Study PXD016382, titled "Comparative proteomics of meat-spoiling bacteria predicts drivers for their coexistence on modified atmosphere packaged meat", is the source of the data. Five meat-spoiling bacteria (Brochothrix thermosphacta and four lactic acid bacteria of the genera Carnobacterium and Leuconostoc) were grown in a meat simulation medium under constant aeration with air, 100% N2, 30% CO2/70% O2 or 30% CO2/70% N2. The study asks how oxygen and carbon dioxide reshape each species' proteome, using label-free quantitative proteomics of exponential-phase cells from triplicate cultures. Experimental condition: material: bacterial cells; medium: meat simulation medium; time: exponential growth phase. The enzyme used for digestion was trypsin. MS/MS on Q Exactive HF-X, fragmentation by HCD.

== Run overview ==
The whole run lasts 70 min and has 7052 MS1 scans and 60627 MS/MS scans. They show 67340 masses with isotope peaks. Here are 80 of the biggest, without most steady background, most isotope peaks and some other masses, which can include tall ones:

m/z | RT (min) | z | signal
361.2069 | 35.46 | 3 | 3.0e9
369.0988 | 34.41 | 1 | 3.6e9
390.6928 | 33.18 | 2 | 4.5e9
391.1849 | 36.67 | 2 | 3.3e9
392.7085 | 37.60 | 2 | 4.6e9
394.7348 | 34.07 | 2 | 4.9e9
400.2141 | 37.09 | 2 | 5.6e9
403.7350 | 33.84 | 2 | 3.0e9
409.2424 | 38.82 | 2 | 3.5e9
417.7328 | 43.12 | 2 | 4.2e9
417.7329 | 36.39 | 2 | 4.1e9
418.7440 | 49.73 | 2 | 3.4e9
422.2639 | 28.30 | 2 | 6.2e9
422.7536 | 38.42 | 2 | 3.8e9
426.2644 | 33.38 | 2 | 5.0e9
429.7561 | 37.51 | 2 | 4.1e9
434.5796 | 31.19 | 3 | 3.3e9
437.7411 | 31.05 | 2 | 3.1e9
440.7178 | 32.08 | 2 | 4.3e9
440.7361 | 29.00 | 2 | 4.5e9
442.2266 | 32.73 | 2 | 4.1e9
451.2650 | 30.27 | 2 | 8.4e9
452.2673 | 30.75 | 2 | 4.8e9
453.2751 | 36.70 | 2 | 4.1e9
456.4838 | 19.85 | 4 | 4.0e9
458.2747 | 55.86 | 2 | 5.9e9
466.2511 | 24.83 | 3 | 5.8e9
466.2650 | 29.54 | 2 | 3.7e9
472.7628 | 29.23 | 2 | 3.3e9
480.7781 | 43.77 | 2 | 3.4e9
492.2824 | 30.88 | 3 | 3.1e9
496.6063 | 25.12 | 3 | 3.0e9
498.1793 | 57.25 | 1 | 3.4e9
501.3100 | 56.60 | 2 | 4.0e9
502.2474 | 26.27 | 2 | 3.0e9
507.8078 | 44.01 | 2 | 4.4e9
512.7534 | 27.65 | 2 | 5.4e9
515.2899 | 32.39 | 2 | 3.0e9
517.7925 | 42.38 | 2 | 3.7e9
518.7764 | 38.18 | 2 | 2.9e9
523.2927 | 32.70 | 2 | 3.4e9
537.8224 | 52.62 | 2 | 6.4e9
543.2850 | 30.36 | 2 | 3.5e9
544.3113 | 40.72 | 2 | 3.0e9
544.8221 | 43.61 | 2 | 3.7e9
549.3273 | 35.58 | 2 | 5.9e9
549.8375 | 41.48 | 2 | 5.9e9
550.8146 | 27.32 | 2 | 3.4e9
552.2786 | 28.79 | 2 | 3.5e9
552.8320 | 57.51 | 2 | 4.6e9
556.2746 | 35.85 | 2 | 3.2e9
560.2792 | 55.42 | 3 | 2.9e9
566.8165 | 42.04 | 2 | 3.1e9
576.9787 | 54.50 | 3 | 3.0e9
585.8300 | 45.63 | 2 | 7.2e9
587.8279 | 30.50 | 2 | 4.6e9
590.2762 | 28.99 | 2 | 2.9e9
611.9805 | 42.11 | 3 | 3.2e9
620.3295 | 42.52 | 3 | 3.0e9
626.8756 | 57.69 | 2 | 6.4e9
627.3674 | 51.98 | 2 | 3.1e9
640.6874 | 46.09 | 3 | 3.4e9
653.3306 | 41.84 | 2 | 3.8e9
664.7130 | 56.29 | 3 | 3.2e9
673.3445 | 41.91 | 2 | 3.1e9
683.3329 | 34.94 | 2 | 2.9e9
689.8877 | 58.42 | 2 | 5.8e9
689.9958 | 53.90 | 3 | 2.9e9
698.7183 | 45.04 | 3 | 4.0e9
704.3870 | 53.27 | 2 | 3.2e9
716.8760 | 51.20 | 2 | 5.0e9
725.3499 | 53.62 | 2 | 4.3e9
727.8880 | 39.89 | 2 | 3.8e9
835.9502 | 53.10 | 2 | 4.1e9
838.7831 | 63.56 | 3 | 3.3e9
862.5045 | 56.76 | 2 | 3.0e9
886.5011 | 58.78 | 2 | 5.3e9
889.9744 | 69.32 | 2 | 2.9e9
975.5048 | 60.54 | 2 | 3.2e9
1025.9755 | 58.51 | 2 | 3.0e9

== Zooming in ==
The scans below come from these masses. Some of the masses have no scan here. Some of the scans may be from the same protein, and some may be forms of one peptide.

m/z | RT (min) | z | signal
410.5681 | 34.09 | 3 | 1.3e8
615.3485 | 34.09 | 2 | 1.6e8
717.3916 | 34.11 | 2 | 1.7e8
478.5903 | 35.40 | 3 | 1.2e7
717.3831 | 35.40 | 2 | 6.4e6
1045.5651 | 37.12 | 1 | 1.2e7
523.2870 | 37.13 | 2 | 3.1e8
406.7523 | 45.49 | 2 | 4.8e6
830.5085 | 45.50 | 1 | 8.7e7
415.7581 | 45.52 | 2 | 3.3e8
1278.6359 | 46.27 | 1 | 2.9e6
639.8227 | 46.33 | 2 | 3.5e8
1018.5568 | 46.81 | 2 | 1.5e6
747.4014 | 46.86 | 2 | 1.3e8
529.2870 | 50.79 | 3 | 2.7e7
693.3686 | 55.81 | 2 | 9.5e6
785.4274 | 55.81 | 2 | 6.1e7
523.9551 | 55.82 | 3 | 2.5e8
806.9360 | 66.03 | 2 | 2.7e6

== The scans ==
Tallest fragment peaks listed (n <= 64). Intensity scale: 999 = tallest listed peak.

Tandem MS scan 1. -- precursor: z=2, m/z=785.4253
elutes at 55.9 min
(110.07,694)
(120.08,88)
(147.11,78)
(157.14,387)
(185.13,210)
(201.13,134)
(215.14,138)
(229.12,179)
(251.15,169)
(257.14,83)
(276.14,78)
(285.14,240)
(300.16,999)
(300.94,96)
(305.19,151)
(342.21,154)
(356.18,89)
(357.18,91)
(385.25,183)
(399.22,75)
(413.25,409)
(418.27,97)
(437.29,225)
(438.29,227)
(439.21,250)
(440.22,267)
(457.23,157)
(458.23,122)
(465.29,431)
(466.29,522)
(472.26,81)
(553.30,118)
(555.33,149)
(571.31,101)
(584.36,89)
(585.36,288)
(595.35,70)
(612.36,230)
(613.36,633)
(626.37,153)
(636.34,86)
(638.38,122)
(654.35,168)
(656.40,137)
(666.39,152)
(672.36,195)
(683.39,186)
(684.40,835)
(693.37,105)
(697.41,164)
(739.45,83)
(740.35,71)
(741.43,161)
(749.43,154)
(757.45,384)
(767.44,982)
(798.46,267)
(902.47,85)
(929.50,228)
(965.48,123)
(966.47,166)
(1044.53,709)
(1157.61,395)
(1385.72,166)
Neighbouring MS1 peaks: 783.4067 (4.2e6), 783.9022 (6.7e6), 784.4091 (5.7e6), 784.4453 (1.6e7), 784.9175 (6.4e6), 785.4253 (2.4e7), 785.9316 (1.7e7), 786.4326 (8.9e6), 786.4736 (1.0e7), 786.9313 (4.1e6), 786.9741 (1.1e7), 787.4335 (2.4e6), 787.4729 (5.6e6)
Suggested sequence: AIDLLDMTAAHLSAK, 90%
Source protein: ATP-dependent Clp protease ATP-binding subunit (KII88_08540, A0AB35G192)
Fragment matches:
- b3, 300.16
- y10, 1044.53
- imm H, 110.07
- b4, 413.25
- y11, 1157.61
- a2, 157.14
- y8, 798.46
- y9, 929.50
- b2, 185.13
- a4, 385.25
- y13, 1385.72
- y7, 697.41
- internal IDL, 342.21
- y6, 626.37
- y3, 305.19
- y5, 555.33
- y2-NH3, 201.13
- y13++, 693.37
- y4, 418.27
- y1, 147.11

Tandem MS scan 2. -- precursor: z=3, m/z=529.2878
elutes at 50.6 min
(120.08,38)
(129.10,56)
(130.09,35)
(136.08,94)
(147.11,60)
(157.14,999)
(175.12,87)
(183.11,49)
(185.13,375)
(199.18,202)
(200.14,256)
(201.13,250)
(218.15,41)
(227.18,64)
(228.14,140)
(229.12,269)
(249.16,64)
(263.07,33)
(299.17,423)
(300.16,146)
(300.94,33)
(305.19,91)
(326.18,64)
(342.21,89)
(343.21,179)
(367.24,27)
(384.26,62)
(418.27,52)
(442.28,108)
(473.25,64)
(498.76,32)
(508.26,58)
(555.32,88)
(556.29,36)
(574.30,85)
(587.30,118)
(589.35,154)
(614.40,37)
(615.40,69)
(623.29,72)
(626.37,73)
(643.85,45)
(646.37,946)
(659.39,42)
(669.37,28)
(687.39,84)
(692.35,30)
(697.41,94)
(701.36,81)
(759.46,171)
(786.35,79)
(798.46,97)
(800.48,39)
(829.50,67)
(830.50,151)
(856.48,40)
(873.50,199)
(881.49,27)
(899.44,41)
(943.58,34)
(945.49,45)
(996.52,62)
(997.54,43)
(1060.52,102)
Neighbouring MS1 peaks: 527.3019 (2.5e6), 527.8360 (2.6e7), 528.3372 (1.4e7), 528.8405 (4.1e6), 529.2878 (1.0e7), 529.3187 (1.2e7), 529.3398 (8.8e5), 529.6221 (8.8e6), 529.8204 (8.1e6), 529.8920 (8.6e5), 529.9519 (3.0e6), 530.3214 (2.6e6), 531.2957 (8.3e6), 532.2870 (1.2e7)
Compared with scan 1, the neutral mass is about 16.01 Da heavier. Recurring here: scan 1's b2, b3, y1, y3, y4, y6, y7 and y8. Shifted by that mass, divided by the ion's charge: scan 1's y9 to 945.49, y10 to 1060.52, y13++ to 701.36.
Suggested sequence: AIDLLDM(+15.99)TAAHLSAK, 99%
Source protein: ATP-dependent Clp protease ATP-binding subunit (KII88_08540, A0AB35G192)
Fragment matches:
- a2, 157.14
- b2, 185.13
- y2-H2O, 200.14
- y2-NH3, 201.13
- b3, 300.16
- y11++, 587.30
- y10, 1060.52
- y8, 798.46
- y7, 697.41
- y3, 305.19
- internal IDL, 342.21
- y13++, 701.36
- y6, 626.37
- y9++, 473.25
- y10-CH4SO, 996.52
- y1, 147.11
- y1-H2O, 129.10
- y4, 418.27
- y12++, 643.85
- y9, 945.49
- y2, 218.15
- y1-NH3, 130.09
- y13-H2O++, 692.35
- y13-CH4SO++, 669.37
- y9-CH4SO, 881.49
Likely co-fragmented peptide: RGTASTILYDAFDR, 3+, precursor 529.28. Ions: y1 175.12, y4 508.26, b6 574.30, y5 623.29, b7 687.39, y6 786.35, y7 899.44

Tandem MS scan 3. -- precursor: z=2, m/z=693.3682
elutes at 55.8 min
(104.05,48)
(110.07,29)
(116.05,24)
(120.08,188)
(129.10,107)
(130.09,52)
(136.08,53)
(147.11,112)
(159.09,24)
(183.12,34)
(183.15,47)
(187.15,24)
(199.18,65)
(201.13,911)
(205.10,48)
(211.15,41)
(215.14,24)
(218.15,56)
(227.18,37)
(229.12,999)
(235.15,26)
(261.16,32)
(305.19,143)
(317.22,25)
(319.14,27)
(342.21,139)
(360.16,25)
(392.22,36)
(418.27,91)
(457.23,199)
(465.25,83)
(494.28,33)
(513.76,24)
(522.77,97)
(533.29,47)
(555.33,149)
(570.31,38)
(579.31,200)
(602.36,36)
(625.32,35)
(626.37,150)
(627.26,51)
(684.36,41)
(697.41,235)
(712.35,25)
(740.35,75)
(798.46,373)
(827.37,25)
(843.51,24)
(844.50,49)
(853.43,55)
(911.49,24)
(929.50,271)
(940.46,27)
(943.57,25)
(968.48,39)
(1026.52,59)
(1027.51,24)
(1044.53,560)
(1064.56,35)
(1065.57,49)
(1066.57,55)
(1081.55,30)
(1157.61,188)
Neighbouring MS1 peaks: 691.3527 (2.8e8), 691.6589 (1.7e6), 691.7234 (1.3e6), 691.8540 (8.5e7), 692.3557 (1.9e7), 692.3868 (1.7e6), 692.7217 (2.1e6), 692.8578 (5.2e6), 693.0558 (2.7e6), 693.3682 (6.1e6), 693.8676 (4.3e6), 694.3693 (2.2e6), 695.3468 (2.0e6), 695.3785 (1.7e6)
Against scan 1, the neutral mass is about 184.11 Da lighter. The two peak together, so the shorter may have broken off the longer in the ion source. Shared peaks include that scan's y4, y5, y6, y7, y8, y9, y10 and y11.
Suggested sequence: DLLDMTAAHLSAK, 99%
Source protein: ATP-dependent Clp protease ATP-binding subunit (KII88_08540, A0AB35G192)
Fragment matches:
- b2, 229.12
- a2, 201.13
- y10, 1044.53
- y8, 798.46
- y9, 929.50
- y7, 697.41
- y11++, 579.31
- b4, 457.23
- y11, 1157.61
- y6, 626.37
- y5, 555.33
- y3, 305.19
- b3, 342.21
- y1, 147.11
- y1-H2O, 129.10
- y10++, 522.77
- y4, 418.27
- y9++, 465.25
- internal LL-CO, 199.18
- y10-H2O, 1026.52
- y2, 218.15
- y1-NH3, 130.09
- imm M, 104.05
- prec-H2O++, 684.36
- y11-H2O++, 570.31
- internal LL, 227.18
- b10, 1081.55
- imm H, 110.07
- internal LDM, 360.16
- y10-H2O++, 513.76
- y9-H2O, 911.49

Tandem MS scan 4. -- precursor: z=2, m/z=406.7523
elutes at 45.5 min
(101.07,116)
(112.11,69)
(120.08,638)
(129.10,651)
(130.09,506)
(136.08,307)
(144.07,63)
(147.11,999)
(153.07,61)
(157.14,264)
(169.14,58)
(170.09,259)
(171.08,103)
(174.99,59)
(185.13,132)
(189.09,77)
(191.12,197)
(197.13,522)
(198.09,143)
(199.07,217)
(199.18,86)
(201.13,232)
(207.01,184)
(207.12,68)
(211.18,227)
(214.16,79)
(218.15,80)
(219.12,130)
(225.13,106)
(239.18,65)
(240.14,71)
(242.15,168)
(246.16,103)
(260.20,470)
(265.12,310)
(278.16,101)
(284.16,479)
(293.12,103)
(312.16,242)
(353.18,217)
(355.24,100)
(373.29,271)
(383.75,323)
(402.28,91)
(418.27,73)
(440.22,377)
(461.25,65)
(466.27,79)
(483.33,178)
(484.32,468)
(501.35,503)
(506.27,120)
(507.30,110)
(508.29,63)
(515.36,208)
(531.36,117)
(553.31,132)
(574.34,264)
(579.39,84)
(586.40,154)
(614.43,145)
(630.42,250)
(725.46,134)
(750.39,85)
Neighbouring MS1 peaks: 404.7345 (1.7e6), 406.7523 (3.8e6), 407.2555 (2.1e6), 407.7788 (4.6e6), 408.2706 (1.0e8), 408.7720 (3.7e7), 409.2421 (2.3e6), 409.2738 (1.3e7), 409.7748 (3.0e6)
Suggested sequence: DT(-18.01)LQILK, 55%; D(-18.01)TLQILK, 35%
Source protein: ATP-dependent Clp protease ATP-binding subunit (KII88_08540, A0AB35G192)
Fragment matches for the leading candidate:
- y1, 147.11
- y1-H2O, 129.10
- y1-NH3, 130.09
- y4, 501.35
- a3, 284.16
- y2, 260.20
- y4-NH3, 484.32
- b4, 440.22
- y3, 373.29
- b3, 312.16
- b2, 199.07
- y4-H2O, 483.33
- y5, 614.43
- b5, 553.31
- imm Q, 101.07
- a2, 171.08
- internal LQI, 355.24

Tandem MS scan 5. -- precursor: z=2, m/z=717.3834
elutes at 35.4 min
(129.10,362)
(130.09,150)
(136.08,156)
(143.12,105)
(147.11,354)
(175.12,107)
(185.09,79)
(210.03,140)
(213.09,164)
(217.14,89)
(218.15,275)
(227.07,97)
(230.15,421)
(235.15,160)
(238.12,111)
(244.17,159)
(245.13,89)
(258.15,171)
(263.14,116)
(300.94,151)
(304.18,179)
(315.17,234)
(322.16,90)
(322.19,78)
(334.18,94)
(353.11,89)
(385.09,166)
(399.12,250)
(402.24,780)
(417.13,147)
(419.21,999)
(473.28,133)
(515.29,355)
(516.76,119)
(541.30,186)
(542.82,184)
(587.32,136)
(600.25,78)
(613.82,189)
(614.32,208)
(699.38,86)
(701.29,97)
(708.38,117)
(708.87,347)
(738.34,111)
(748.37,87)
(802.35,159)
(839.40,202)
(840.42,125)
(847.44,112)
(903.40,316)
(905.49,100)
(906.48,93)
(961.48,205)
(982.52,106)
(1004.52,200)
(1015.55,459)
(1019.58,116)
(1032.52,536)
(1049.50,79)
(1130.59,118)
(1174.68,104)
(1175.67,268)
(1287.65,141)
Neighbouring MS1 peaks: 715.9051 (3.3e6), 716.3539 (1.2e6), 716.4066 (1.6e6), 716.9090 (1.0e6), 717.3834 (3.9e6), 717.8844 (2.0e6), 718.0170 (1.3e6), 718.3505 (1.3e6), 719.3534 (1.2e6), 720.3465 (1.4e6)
Suggested sequence: RFN(+0.98)EVTVNAPSAK, 99%
Source protein: ATP-dependent Clp protease ATP-binding subunit (KII88_08540, A0AB35G192)
Fragment matches:
- b3, 419.21
- y4, 402.24
- b9, 1032.52
- y10, 1015.55
- y1-H2O, 129.10
- y1, 147.11
- prec-NH3++, 708.87
- y2, 218.15
- internal TVN, 315.17
- b8, 961.48
- a9, 1004.52
- b2, 304.18
- y1-NH3, 130.09
- b12, 1287.65
- y6, 587.32
- y5, 473.28
- b9++, 516.76
- y11, 1130.59
- prec-H2O++, 708.38
- b7, 847.44
- b6, 748.37
- internal PS, 185.09

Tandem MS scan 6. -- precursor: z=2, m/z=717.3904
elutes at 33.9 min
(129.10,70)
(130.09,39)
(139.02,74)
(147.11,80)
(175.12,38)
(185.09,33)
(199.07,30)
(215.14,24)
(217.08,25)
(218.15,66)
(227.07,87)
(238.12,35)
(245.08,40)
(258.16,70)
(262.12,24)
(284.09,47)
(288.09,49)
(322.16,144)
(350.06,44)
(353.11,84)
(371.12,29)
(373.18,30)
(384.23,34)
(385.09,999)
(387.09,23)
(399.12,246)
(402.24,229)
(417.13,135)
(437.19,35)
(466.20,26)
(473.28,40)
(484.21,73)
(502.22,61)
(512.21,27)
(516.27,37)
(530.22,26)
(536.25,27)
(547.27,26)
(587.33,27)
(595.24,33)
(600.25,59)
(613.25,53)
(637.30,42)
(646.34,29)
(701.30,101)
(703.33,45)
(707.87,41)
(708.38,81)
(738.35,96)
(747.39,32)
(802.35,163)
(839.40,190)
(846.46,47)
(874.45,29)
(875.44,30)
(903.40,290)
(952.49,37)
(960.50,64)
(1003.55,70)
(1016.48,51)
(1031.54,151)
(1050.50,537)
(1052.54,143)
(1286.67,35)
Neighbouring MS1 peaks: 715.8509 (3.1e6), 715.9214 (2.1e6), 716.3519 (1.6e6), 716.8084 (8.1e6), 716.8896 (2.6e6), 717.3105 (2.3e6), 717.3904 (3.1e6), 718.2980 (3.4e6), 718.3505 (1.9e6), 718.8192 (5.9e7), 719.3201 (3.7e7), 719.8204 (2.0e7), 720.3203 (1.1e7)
Suggested sequence: RFNEVTVNAPSAK picked at isotope +1, 99%
Source protein: ATP-dependent Clp protease ATP-binding subunit (KII88_08540, A0AB35G192)
Fragment matches:
- y4, 402.24
- b9, 1031.54
- prec-NH3++, 708.38
- y1, 147.11
- a9, 1003.55
- y1-H2O, 129.10
- y2, 218.15
- b8, 960.50
- b7, 846.46
- y5, 473.28
- y1-NH3, 130.09
- b9++, 516.27
- b12, 1286.67
- y4-H2O, 384.23
- b6, 747.39
- b5, 646.34
- y6, 587.33
- b4, 547.27

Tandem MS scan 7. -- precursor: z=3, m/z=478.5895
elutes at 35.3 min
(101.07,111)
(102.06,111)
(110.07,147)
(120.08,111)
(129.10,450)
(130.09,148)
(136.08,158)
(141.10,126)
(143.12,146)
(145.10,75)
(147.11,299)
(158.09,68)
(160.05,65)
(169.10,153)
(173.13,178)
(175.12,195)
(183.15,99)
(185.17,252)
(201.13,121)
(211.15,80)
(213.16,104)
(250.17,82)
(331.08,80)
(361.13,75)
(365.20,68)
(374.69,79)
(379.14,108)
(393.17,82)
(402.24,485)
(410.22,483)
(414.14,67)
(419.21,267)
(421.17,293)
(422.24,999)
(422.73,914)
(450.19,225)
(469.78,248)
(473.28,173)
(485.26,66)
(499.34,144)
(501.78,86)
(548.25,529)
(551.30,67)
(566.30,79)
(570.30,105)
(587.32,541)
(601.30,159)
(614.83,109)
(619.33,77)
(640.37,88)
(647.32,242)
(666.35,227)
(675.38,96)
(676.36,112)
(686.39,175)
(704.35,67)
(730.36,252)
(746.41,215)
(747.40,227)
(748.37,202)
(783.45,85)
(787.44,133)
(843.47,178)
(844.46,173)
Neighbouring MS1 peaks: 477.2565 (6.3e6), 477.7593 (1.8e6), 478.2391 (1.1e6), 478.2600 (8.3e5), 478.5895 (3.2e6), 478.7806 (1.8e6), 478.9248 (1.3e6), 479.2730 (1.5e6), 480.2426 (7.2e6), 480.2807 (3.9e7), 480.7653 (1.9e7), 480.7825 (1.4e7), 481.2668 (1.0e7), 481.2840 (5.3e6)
The same neutral mass as scan 5, in a different charge state and at about the same time. Recurring here: that scan's b3, b6, y1, y4, y5 and y6.
Suggested sequence: RFN(+0.98)EVTVNAPSAK, 90%
Source protein: ATP-dependent Clp protease ATP-binding subunit (KII88_08540, A0AB35G192)
Fragment matches:
- y6, 587.32
- b4, 548.25
- y4, 402.24
- y1-H2O, 129.10
- y1, 147.11
- b3, 419.21
- b6-H2O, 730.36
- b5, 647.32
- b6, 748.37
- y7, 686.39
- y5, 473.28
- y1-NH3, 130.09
- y8, 787.44
- y2-NH3, 201.13
- imm E, 102.06
- imm F, 120.08
- y6-NH3, 570.30
- b6++, 374.69
- a5, 619.33

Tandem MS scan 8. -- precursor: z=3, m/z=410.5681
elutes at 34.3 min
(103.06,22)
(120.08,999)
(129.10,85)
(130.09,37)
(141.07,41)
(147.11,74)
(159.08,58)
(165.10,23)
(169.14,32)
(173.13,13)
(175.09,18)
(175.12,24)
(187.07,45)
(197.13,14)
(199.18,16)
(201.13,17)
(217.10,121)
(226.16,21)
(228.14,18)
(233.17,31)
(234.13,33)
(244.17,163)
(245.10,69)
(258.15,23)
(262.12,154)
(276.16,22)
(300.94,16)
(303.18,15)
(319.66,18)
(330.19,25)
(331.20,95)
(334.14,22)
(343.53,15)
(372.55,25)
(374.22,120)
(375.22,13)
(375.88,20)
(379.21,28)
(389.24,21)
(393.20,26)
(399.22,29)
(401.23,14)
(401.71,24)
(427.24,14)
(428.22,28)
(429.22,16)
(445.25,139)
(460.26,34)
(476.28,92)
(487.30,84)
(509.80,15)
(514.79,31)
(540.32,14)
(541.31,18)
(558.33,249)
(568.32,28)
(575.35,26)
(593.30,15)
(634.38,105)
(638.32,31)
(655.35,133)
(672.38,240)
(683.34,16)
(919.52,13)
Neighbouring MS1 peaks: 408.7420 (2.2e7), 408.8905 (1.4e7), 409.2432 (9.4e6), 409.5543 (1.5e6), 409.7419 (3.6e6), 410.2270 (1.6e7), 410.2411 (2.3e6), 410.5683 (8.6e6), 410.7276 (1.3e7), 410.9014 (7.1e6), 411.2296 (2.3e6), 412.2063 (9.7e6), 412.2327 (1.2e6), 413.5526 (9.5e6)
Suggested sequence: NPVTDKVSLEK, 90%
Source protein: ATP-dependent Clp protease ATP-binding subunit (KII88_08540, A0AB35G192)
Fragment matches:
- y10++, 558.33
- b6, 655.35
- y4, 476.28
- y1-H2O, 129.10
- y1, 147.11
- y1-NH3, 130.09
- y8++, 460.26
- b6-NH3, 638.32
- y5, 575.35
- y10+++, 372.55
- y2-H2O, 258.15
- y2, 276.16
- y3, 389.24
- b6-NH3++, 319.66
- y9++, 509.80
- y7-NH3++, 401.23
- y8, 919.52

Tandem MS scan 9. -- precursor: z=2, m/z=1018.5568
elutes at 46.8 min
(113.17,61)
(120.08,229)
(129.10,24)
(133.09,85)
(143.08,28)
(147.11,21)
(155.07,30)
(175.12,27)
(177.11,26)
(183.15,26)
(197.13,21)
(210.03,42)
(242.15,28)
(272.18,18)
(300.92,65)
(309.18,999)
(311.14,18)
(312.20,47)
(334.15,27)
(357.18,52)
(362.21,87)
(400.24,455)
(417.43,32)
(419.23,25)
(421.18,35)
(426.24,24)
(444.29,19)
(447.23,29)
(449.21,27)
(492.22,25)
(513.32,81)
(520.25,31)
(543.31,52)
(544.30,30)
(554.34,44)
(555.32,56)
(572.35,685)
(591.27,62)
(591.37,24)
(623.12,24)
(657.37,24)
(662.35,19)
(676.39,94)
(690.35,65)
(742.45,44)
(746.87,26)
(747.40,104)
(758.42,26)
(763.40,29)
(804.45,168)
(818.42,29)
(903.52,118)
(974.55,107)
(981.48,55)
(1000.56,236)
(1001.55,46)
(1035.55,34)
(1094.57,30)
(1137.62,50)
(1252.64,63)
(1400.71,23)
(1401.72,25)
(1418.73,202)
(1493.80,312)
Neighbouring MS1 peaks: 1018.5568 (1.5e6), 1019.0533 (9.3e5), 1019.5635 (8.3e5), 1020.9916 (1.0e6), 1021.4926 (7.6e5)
Suggested sequence: AAVDYAVQYIPQRSLPDK picked at isotope +2, 65%
Source protein: ATP-dependent Clp protease ATP-binding subunit (KII88_08540, A0AB35G192), if the peptide is right
Fragment matches:
- b7, 690.35
- b9, 981.48
- b4, 357.18
- b5, 520.25
- b10, 1094.57
- b8, 818.42
- b3, 242.15
- b2, 143.08
- y1-H2O, 129.10
- y1, 147.11

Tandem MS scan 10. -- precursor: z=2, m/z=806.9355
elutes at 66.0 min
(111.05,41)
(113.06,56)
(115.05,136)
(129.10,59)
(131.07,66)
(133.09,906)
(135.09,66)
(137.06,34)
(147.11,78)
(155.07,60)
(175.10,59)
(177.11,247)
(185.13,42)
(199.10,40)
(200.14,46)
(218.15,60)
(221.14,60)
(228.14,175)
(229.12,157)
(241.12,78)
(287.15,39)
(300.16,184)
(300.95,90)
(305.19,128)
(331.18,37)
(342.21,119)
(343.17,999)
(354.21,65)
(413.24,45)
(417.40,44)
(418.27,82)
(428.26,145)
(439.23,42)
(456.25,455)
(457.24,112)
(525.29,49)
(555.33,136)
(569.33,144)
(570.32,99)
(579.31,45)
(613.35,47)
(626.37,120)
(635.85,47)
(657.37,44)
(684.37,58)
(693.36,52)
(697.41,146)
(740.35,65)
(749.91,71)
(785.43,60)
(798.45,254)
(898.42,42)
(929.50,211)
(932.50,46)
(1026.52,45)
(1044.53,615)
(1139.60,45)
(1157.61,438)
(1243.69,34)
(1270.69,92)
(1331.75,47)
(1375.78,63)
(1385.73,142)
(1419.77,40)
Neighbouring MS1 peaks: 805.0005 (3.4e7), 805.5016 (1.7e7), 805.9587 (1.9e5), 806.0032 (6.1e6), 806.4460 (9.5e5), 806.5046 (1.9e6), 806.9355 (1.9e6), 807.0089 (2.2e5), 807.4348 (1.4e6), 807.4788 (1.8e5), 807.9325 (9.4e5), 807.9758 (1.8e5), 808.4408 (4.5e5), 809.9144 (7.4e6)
Compared with scan 1, the neutral mass is about 43.02 Da heavier. The peaks in common include scan 1's y6, y7, y8, y9, y10, y11, y13 and y13++.
Suggested sequence: (+43.01)-AIDLLDMTAAHLSAK, 85%
Source protein: ATP-dependent Clp protease ATP-binding subunit (KII88_08540, A0AB35G192)
Fragment matches:
- b3, 343.17
- y10, 1044.53
- b4, 456.25
- y11, 1157.61
- y8, 798.45
- y9, 929.50
- b2, 228.14
- internal ID, 229.12
- y7, 697.41
- a4, 428.26
- b5, 569.33
- y13, 1385.73
- b1, 115.05
- y5, 555.33
- y3, 305.19
- y6, 626.37
- internal IDL, 342.21
- y12, 1270.69
- y4, 418.27
- y1, 147.11
- y14++, 749.91
- y2, 218.15
- y1-H2O, 129.10
- b6, 684.37
- y13++, 693.36
- y12++, 635.85
- a2, 200.14
- y11-H2O, 1139.60
- y11++, 579.31
- y10-H2O, 1026.52

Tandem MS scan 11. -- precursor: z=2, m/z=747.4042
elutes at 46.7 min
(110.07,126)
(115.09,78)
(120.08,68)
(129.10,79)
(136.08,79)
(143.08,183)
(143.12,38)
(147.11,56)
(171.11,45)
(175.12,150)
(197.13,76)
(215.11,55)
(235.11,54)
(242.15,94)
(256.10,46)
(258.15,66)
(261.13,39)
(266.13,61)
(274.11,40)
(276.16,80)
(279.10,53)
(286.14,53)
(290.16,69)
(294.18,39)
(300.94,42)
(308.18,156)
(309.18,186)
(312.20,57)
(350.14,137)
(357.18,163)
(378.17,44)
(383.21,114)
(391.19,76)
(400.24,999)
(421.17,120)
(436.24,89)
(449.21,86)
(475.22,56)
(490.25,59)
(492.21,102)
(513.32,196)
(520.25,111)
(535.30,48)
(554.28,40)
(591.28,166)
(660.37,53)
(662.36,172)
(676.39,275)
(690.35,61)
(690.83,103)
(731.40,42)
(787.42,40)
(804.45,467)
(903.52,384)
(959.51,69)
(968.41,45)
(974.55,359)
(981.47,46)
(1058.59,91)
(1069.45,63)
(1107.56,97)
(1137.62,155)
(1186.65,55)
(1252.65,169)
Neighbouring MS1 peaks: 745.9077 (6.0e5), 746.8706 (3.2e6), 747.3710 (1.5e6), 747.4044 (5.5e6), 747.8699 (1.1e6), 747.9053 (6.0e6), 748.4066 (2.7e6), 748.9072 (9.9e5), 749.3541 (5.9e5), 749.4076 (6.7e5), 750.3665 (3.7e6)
Suggested sequence: AAVDYAVQYIPQR, 99%
Source protein: ATP-dependent Clp protease ATP-binding subunit (KII88_08540, A0AB35G192)
Fragment matches:
- y3, 400.24
- y6, 804.45
- y7, 903.52
- y8, 974.55
- y5, 676.39
- y4, 513.32
- b2, 143.08
- a7, 662.36
- y10, 1252.65
- b6, 591.28
- b4, 357.18
- y9, 1137.62
- y1, 175.12
- internal DYA, 350.14
- y3-NH3, 383.21
- b5, 520.25
- b3, 242.15
- internal AVDY, 449.21
- imm Y, 136.08
- a2, 115.09
- b7, 690.35
- internal VD, 215.11
- internal YA, 235.11
- internal AVD, 286.14
- internal DY, 279.10
- b9, 981.47
- internal AV, 171.11
- internal VDY, 378.17
- y6-NH3, 787.42
- internal AV-CO, 143.12

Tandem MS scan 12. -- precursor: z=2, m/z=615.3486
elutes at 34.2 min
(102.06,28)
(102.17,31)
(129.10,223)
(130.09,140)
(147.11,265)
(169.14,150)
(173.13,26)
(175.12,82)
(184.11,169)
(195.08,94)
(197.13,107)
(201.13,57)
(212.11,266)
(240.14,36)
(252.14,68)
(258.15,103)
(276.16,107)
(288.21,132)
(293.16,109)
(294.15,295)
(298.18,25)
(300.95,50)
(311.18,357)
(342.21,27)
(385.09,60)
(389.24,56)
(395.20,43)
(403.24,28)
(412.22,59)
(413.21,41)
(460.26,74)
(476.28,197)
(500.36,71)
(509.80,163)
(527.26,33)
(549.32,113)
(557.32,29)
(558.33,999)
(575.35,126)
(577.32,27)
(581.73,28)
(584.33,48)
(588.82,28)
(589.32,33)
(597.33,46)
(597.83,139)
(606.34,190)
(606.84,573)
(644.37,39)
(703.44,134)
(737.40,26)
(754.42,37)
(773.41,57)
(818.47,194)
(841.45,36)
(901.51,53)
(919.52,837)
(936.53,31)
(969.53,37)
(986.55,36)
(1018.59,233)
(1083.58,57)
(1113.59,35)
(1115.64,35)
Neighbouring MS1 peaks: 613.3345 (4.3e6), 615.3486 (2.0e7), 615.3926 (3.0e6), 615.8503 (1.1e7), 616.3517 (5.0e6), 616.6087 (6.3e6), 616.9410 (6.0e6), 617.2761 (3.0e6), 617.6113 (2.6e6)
The same neutral mass as scan 8, in a different charge state and at about the same time. Recurring here: that scan's y2, y3, y4, y5, y8, y8++, y9++ and y10++.
Suggested sequence: NPVTDKVSLEK, 99%
Source protein: ATP-dependent Clp protease ATP-binding subunit (KII88_08540, A0AB35G192)
Fragment matches:
- y10++, 558.33
- y8, 919.52
- prec-NH3++, 606.84
- b3, 311.18
- b3-NH3, 294.15
- b2, 212.11
- y1, 147.11
- y9, 1018.59
- y1-H2O, 129.10
- y4, 476.28
- y7, 818.47
- prec-H2O++, 606.34
- a2, 184.11
- y9++, 509.80
- internal PV-CO, 169.14
- y1-NH3, 130.09
- y6, 703.44
- y5, 575.35
- y10-H2O++, 549.32
- b3-H2O, 293.16
- internal PV, 197.13
- y2, 276.16
- y2-H2O, 258.15
- b2-NH3, 195.08
- y8++, 460.26
- b4, 412.22
- internal VT, 201.13
- b10, 1083.58
- y3, 389.24
- y8-H2O, 901.51
- b4-NH3, 395.20
- internal PVTD, 413.21
- b7, 754.42
- b8, 841.45
- y10, 1115.64
- b9-H2O, 936.53
- imm E, 102.06
- internal VT-CO, 173.13
- b7-NH3, 737.40
- internal PVT, 298.18

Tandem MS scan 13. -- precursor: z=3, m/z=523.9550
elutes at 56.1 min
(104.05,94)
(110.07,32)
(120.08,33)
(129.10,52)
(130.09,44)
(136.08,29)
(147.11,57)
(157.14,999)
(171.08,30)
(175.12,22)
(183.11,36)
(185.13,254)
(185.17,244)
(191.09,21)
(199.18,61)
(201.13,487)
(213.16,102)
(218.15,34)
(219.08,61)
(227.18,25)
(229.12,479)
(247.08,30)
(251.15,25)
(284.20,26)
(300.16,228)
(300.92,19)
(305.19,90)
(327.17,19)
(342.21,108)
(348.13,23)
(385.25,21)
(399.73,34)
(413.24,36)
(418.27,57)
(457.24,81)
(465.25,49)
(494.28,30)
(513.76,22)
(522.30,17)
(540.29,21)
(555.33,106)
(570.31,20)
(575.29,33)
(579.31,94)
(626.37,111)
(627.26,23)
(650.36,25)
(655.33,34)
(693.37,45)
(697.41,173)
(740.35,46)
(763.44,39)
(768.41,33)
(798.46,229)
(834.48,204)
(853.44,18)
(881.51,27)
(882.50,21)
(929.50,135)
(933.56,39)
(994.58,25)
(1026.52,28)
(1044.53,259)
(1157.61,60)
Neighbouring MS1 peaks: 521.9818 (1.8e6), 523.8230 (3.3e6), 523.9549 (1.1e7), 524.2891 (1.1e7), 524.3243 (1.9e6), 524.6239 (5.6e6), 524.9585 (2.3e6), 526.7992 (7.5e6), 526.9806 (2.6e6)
Same neutral mass as scan 1, in a different charge state and at about the same time. Shared peaks include that scan's y5, y6, y7, y8, y9, y10, y11 and y13++.
Suggested sequence: AIDLLDMTAAHLSAK, 99%
Source protein: ATP-dependent Clp protease ATP-binding subunit (KII88_08540, A0AB35G192)
Fragment matches:
- a2, 157.14
- y2-NH3, 201.13
- internal ID, 229.12
- y10, 1044.53
- b2, 185.13
- y8, 798.46
- b3, 300.16
- y7, 697.41
- y9, 929.50
- y6, 626.37
- internal IDL, 342.21
- y5, 555.33
- imm M, 104.05
- y11++, 579.31
- y3, 305.19
- internal DLLD, 457.24
- internal DM-CO, 219.08
- internal LL-CO, 199.18
- y11, 1157.61
- y1, 147.11
- y4, 418.27
- y1-H2O, 129.10
- y9++, 465.25
- y13++, 693.37
- y1-NH3, 130.09
- b4, 413.24
- y8++, 399.73
- y2, 218.15
- imm H, 110.07
- internal DM, 247.08
- y10-H2O, 1026.52
- internal HL, 251.15
- internal LL, 227.18
- internal DMT, 348.13
- y10-H2O++, 513.76
- a4, 385.25
- y11-H2O++, 570.31
Likely co-fragmented peptide: IVALQDFIK, 2+, precursor 523.82. Ions: b2 213.16, b3 284.20, y4 522.30, y5 650.36, y6 763.44, y7 834.48, y8 933.56

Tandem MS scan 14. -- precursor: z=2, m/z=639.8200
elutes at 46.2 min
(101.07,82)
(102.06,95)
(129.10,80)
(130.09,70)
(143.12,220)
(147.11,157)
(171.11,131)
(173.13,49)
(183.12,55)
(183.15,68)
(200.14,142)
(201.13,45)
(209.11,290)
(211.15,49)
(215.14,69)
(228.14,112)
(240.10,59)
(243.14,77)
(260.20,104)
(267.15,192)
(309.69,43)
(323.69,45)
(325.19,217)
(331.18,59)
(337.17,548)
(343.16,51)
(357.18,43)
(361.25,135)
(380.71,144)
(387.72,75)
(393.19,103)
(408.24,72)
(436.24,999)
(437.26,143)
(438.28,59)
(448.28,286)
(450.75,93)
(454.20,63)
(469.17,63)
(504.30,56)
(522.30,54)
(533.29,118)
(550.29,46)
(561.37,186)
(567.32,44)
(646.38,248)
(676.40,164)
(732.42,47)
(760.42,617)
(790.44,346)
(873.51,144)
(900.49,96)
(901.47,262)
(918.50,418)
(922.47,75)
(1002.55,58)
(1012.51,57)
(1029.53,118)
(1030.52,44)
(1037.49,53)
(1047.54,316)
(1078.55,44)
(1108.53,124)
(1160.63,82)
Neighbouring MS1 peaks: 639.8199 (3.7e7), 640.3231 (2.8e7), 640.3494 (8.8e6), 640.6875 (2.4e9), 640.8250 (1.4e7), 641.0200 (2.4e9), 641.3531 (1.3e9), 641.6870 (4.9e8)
Suggested sequence: AVADEDFEAALK, 90%
Source protein: ATP-dependent Clp protease ATP-binding subunit (KII88_08540, A0AB35G192)
Fragment matches:
- a2, 143.12
- y1, 147.11
- b2, 171.11
- y10, 1108.53
- y2, 260.20
- imm E, 102.06
- y1-H2O, 129.10
- y8, 922.47
- y1-NH3, 130.09
- y9, 1037.49
- b4, 357.18
Likely co-fragmented peptide: AHQVPLNLEQNDLSTLK, 3+, precursor 640.68. Ions: b2 209.11, b3 337.17, y3 361.25, b4 436.24, y4 448.28, b5 533.29, y5 561.37, b6 646.38, y6 676.40, b7 760.42, y7 790.44, b8 873.51, y8 918.50, b9 1002.55, y9 1047.54, y10 1160.63

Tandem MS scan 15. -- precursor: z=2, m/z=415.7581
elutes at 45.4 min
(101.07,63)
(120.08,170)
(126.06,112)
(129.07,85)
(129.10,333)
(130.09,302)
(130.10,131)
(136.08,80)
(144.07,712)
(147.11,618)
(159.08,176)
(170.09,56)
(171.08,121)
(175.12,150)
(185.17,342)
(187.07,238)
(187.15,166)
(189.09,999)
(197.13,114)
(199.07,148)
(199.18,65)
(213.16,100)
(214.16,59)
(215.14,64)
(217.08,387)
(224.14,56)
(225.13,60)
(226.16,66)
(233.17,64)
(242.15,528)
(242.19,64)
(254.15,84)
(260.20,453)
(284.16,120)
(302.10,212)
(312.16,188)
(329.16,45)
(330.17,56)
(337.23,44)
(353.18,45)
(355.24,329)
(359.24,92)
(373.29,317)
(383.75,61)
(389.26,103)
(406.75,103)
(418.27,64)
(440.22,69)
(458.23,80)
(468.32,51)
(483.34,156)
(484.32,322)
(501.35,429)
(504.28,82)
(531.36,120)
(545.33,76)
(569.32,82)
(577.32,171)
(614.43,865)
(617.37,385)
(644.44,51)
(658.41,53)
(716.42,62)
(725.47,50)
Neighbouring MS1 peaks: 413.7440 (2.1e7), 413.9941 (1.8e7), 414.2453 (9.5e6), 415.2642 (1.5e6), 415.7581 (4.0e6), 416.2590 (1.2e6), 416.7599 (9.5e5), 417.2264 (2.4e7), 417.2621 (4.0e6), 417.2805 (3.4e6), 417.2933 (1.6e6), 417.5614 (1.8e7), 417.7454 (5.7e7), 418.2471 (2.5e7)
Suggested sequence: DTLQILK, 98%
Source protein: ATP-dependent Clp protease ATP-binding subunit (KII88_08540, A0AB35G192)
Fragment matches:
- a2, 189.09
- y5, 614.43
- y1, 147.11
- internal LQ, 242.15
- y2, 260.20
- y4, 501.35
- b2, 217.08
- y1-H2O, 129.10
- internal LQI, 355.24
- y4-NH3, 484.32
- y3, 373.29
- y1-NH3, 130.09
- b3-H2O, 312.16
- internal TL-CO, 187.15
- y4-H2O, 483.34
- b2-H2O, 199.07
- internal TL-H2O, 197.13
- prec-H2O++, 406.75
- b4, 458.23
- b4-H2O, 440.22
- y2-H2O, 242.19
- internal TL, 215.14
- imm Q, 101.07
- internal LQ-CO, 214.16
- b3, 330.17
- internal LQIL, 468.32

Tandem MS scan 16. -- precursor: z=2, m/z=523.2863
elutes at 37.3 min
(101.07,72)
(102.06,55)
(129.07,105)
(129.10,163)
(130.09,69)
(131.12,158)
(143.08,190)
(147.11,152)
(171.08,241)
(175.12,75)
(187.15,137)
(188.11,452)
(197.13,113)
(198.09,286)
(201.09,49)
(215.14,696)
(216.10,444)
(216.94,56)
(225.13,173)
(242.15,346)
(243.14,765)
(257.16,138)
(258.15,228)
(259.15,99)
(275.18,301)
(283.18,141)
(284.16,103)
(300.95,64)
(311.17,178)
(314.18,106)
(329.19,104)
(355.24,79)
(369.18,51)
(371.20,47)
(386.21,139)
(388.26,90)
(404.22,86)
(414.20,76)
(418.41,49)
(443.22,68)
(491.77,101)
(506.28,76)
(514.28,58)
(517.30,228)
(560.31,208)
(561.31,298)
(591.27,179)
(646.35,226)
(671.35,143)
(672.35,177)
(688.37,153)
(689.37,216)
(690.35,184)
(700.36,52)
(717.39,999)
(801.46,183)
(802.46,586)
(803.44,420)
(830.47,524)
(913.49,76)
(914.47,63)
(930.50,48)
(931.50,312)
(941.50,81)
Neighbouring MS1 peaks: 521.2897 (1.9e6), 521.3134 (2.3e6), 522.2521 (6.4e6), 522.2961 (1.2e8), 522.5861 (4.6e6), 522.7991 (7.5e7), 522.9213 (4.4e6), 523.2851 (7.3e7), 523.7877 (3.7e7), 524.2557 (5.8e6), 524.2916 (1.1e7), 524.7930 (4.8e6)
Suggested sequence: NTIAELEQK, 99%
Source protein: ATP-dependent Clp protease ATP-binding subunit (KII88_08540, A0AB35G192)
Fragment matches:
- y6, 717.39
- y7, 830.47
- a2, 188.11
- b2, 216.10
- y2, 275.18
- b2-H2O, 198.09
- y4, 517.30
- y2-NH3, 258.15
- y5, 646.35
- b3-H2O, 311.17
- y1-H2O, 129.10
- y1, 147.11
- y3-H2O, 386.21
- y2-H2O, 257.16
- internal IAE, 314.18
- b3, 329.19
- y3, 404.22
- imm Q, 101.07
- y1-NH3, 130.09
- internal AELE, 443.22
- prec-H2O++, 514.28
- imm E, 102.06
- y6-NH3, 700.36
- internal LEQ, 371.20
Likely co-fragmented peptide: IEIQGDLQK, 2+, precursor 522.30. Ions: b2 243.14, y3 388.26, y5 560.31, y6 688.37, y7 801.46, y8 930.50

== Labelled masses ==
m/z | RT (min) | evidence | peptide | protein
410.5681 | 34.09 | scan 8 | NPVTDKVSLEK | ATP-dependent Clp protease ATP-binding subunit (A0AB35G192)
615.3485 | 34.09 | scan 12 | NPVTDKVSLEK | ATP-dependent Clp protease ATP-binding subunit (A0AB35G192)
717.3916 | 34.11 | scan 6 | RFNEVTVNAPSAK picked at isotope +1 | ATP-dependent Clp protease ATP-binding subunit (A0AB35G192)
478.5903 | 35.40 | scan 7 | RFN(+0.98)EVTVNAPSAK | ATP-dependent Clp protease ATP-binding subunit (A0AB35G192)
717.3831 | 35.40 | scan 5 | RFN(+0.98)EVTVNAPSAK | ATP-dependent Clp protease ATP-binding subunit (A0AB35G192)
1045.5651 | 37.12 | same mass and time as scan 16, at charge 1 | NTIAELEQK | ATP-dependent Clp protease ATP-binding subunit (A0AB35G192)
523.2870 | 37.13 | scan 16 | NTIAELEQK | ATP-dependent Clp protease ATP-binding subunit (A0AB35G192)
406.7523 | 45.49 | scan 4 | DT(-18.01)LQILK (site uncertain) | ATP-dependent Clp protease ATP-binding subunit (A0AB35G192)
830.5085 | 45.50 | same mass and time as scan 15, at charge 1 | DTLQILK | ATP-dependent Clp protease ATP-binding subunit (A0AB35G192)
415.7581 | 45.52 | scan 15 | DTLQILK | ATP-dependent Clp protease ATP-binding subunit (A0AB35G192)
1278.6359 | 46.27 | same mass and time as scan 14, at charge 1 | AVADEDFEAALK | ATP-dependent Clp protease ATP-binding subunit (A0AB35G192)
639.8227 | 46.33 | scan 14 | AVADEDFEAALK | ATP-dependent Clp protease ATP-binding subunit (A0AB35G192)
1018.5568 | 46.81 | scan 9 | AAVDYAVQYIPQRSLPDK picked at isotope +2 (uncertain) | ATP-dependent Clp protease ATP-binding subunit (A0AB35G192), if the peptide is right
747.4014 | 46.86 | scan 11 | AAVDYAVQYIPQR | ATP-dependent Clp protease ATP-binding subunit (A0AB35G192)
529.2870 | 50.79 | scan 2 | AIDLLDM(+15.99)TAAHLSAK | ATP-dependent Clp protease ATP-binding subunit (A0AB35G192)
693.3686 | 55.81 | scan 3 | DLLDMTAAHLSAK | ATP-dependent Clp protease ATP-binding subunit (A0AB35G192)
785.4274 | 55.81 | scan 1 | AIDLLDMTAAHLSAK | ATP-dependent Clp protease ATP-binding subunit (A0AB35G192)
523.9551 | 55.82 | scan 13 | AIDLLDMTAAHLSAK | ATP-dependent Clp protease ATP-binding subunit (A0AB35G192)
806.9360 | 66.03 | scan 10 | (+43.01)-AIDLLDMTAAHLSAK | ATP-dependent Clp protease ATP-binding subunit (A0AB35G192)

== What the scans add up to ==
- Scans 1, 2, 3, 4, 5, 6, 7, 8, 10, 11, 12, 13, 14, 15 and 16: 8 peptides of ATP-dependent Clp protease ATP-binding subunit (KII88_08540, A0AB35G192). These scans cover residues 260-279, 300-312, 318-343, 355-366 and 369-377 of its 707 residues. Scan 9 may belong here too.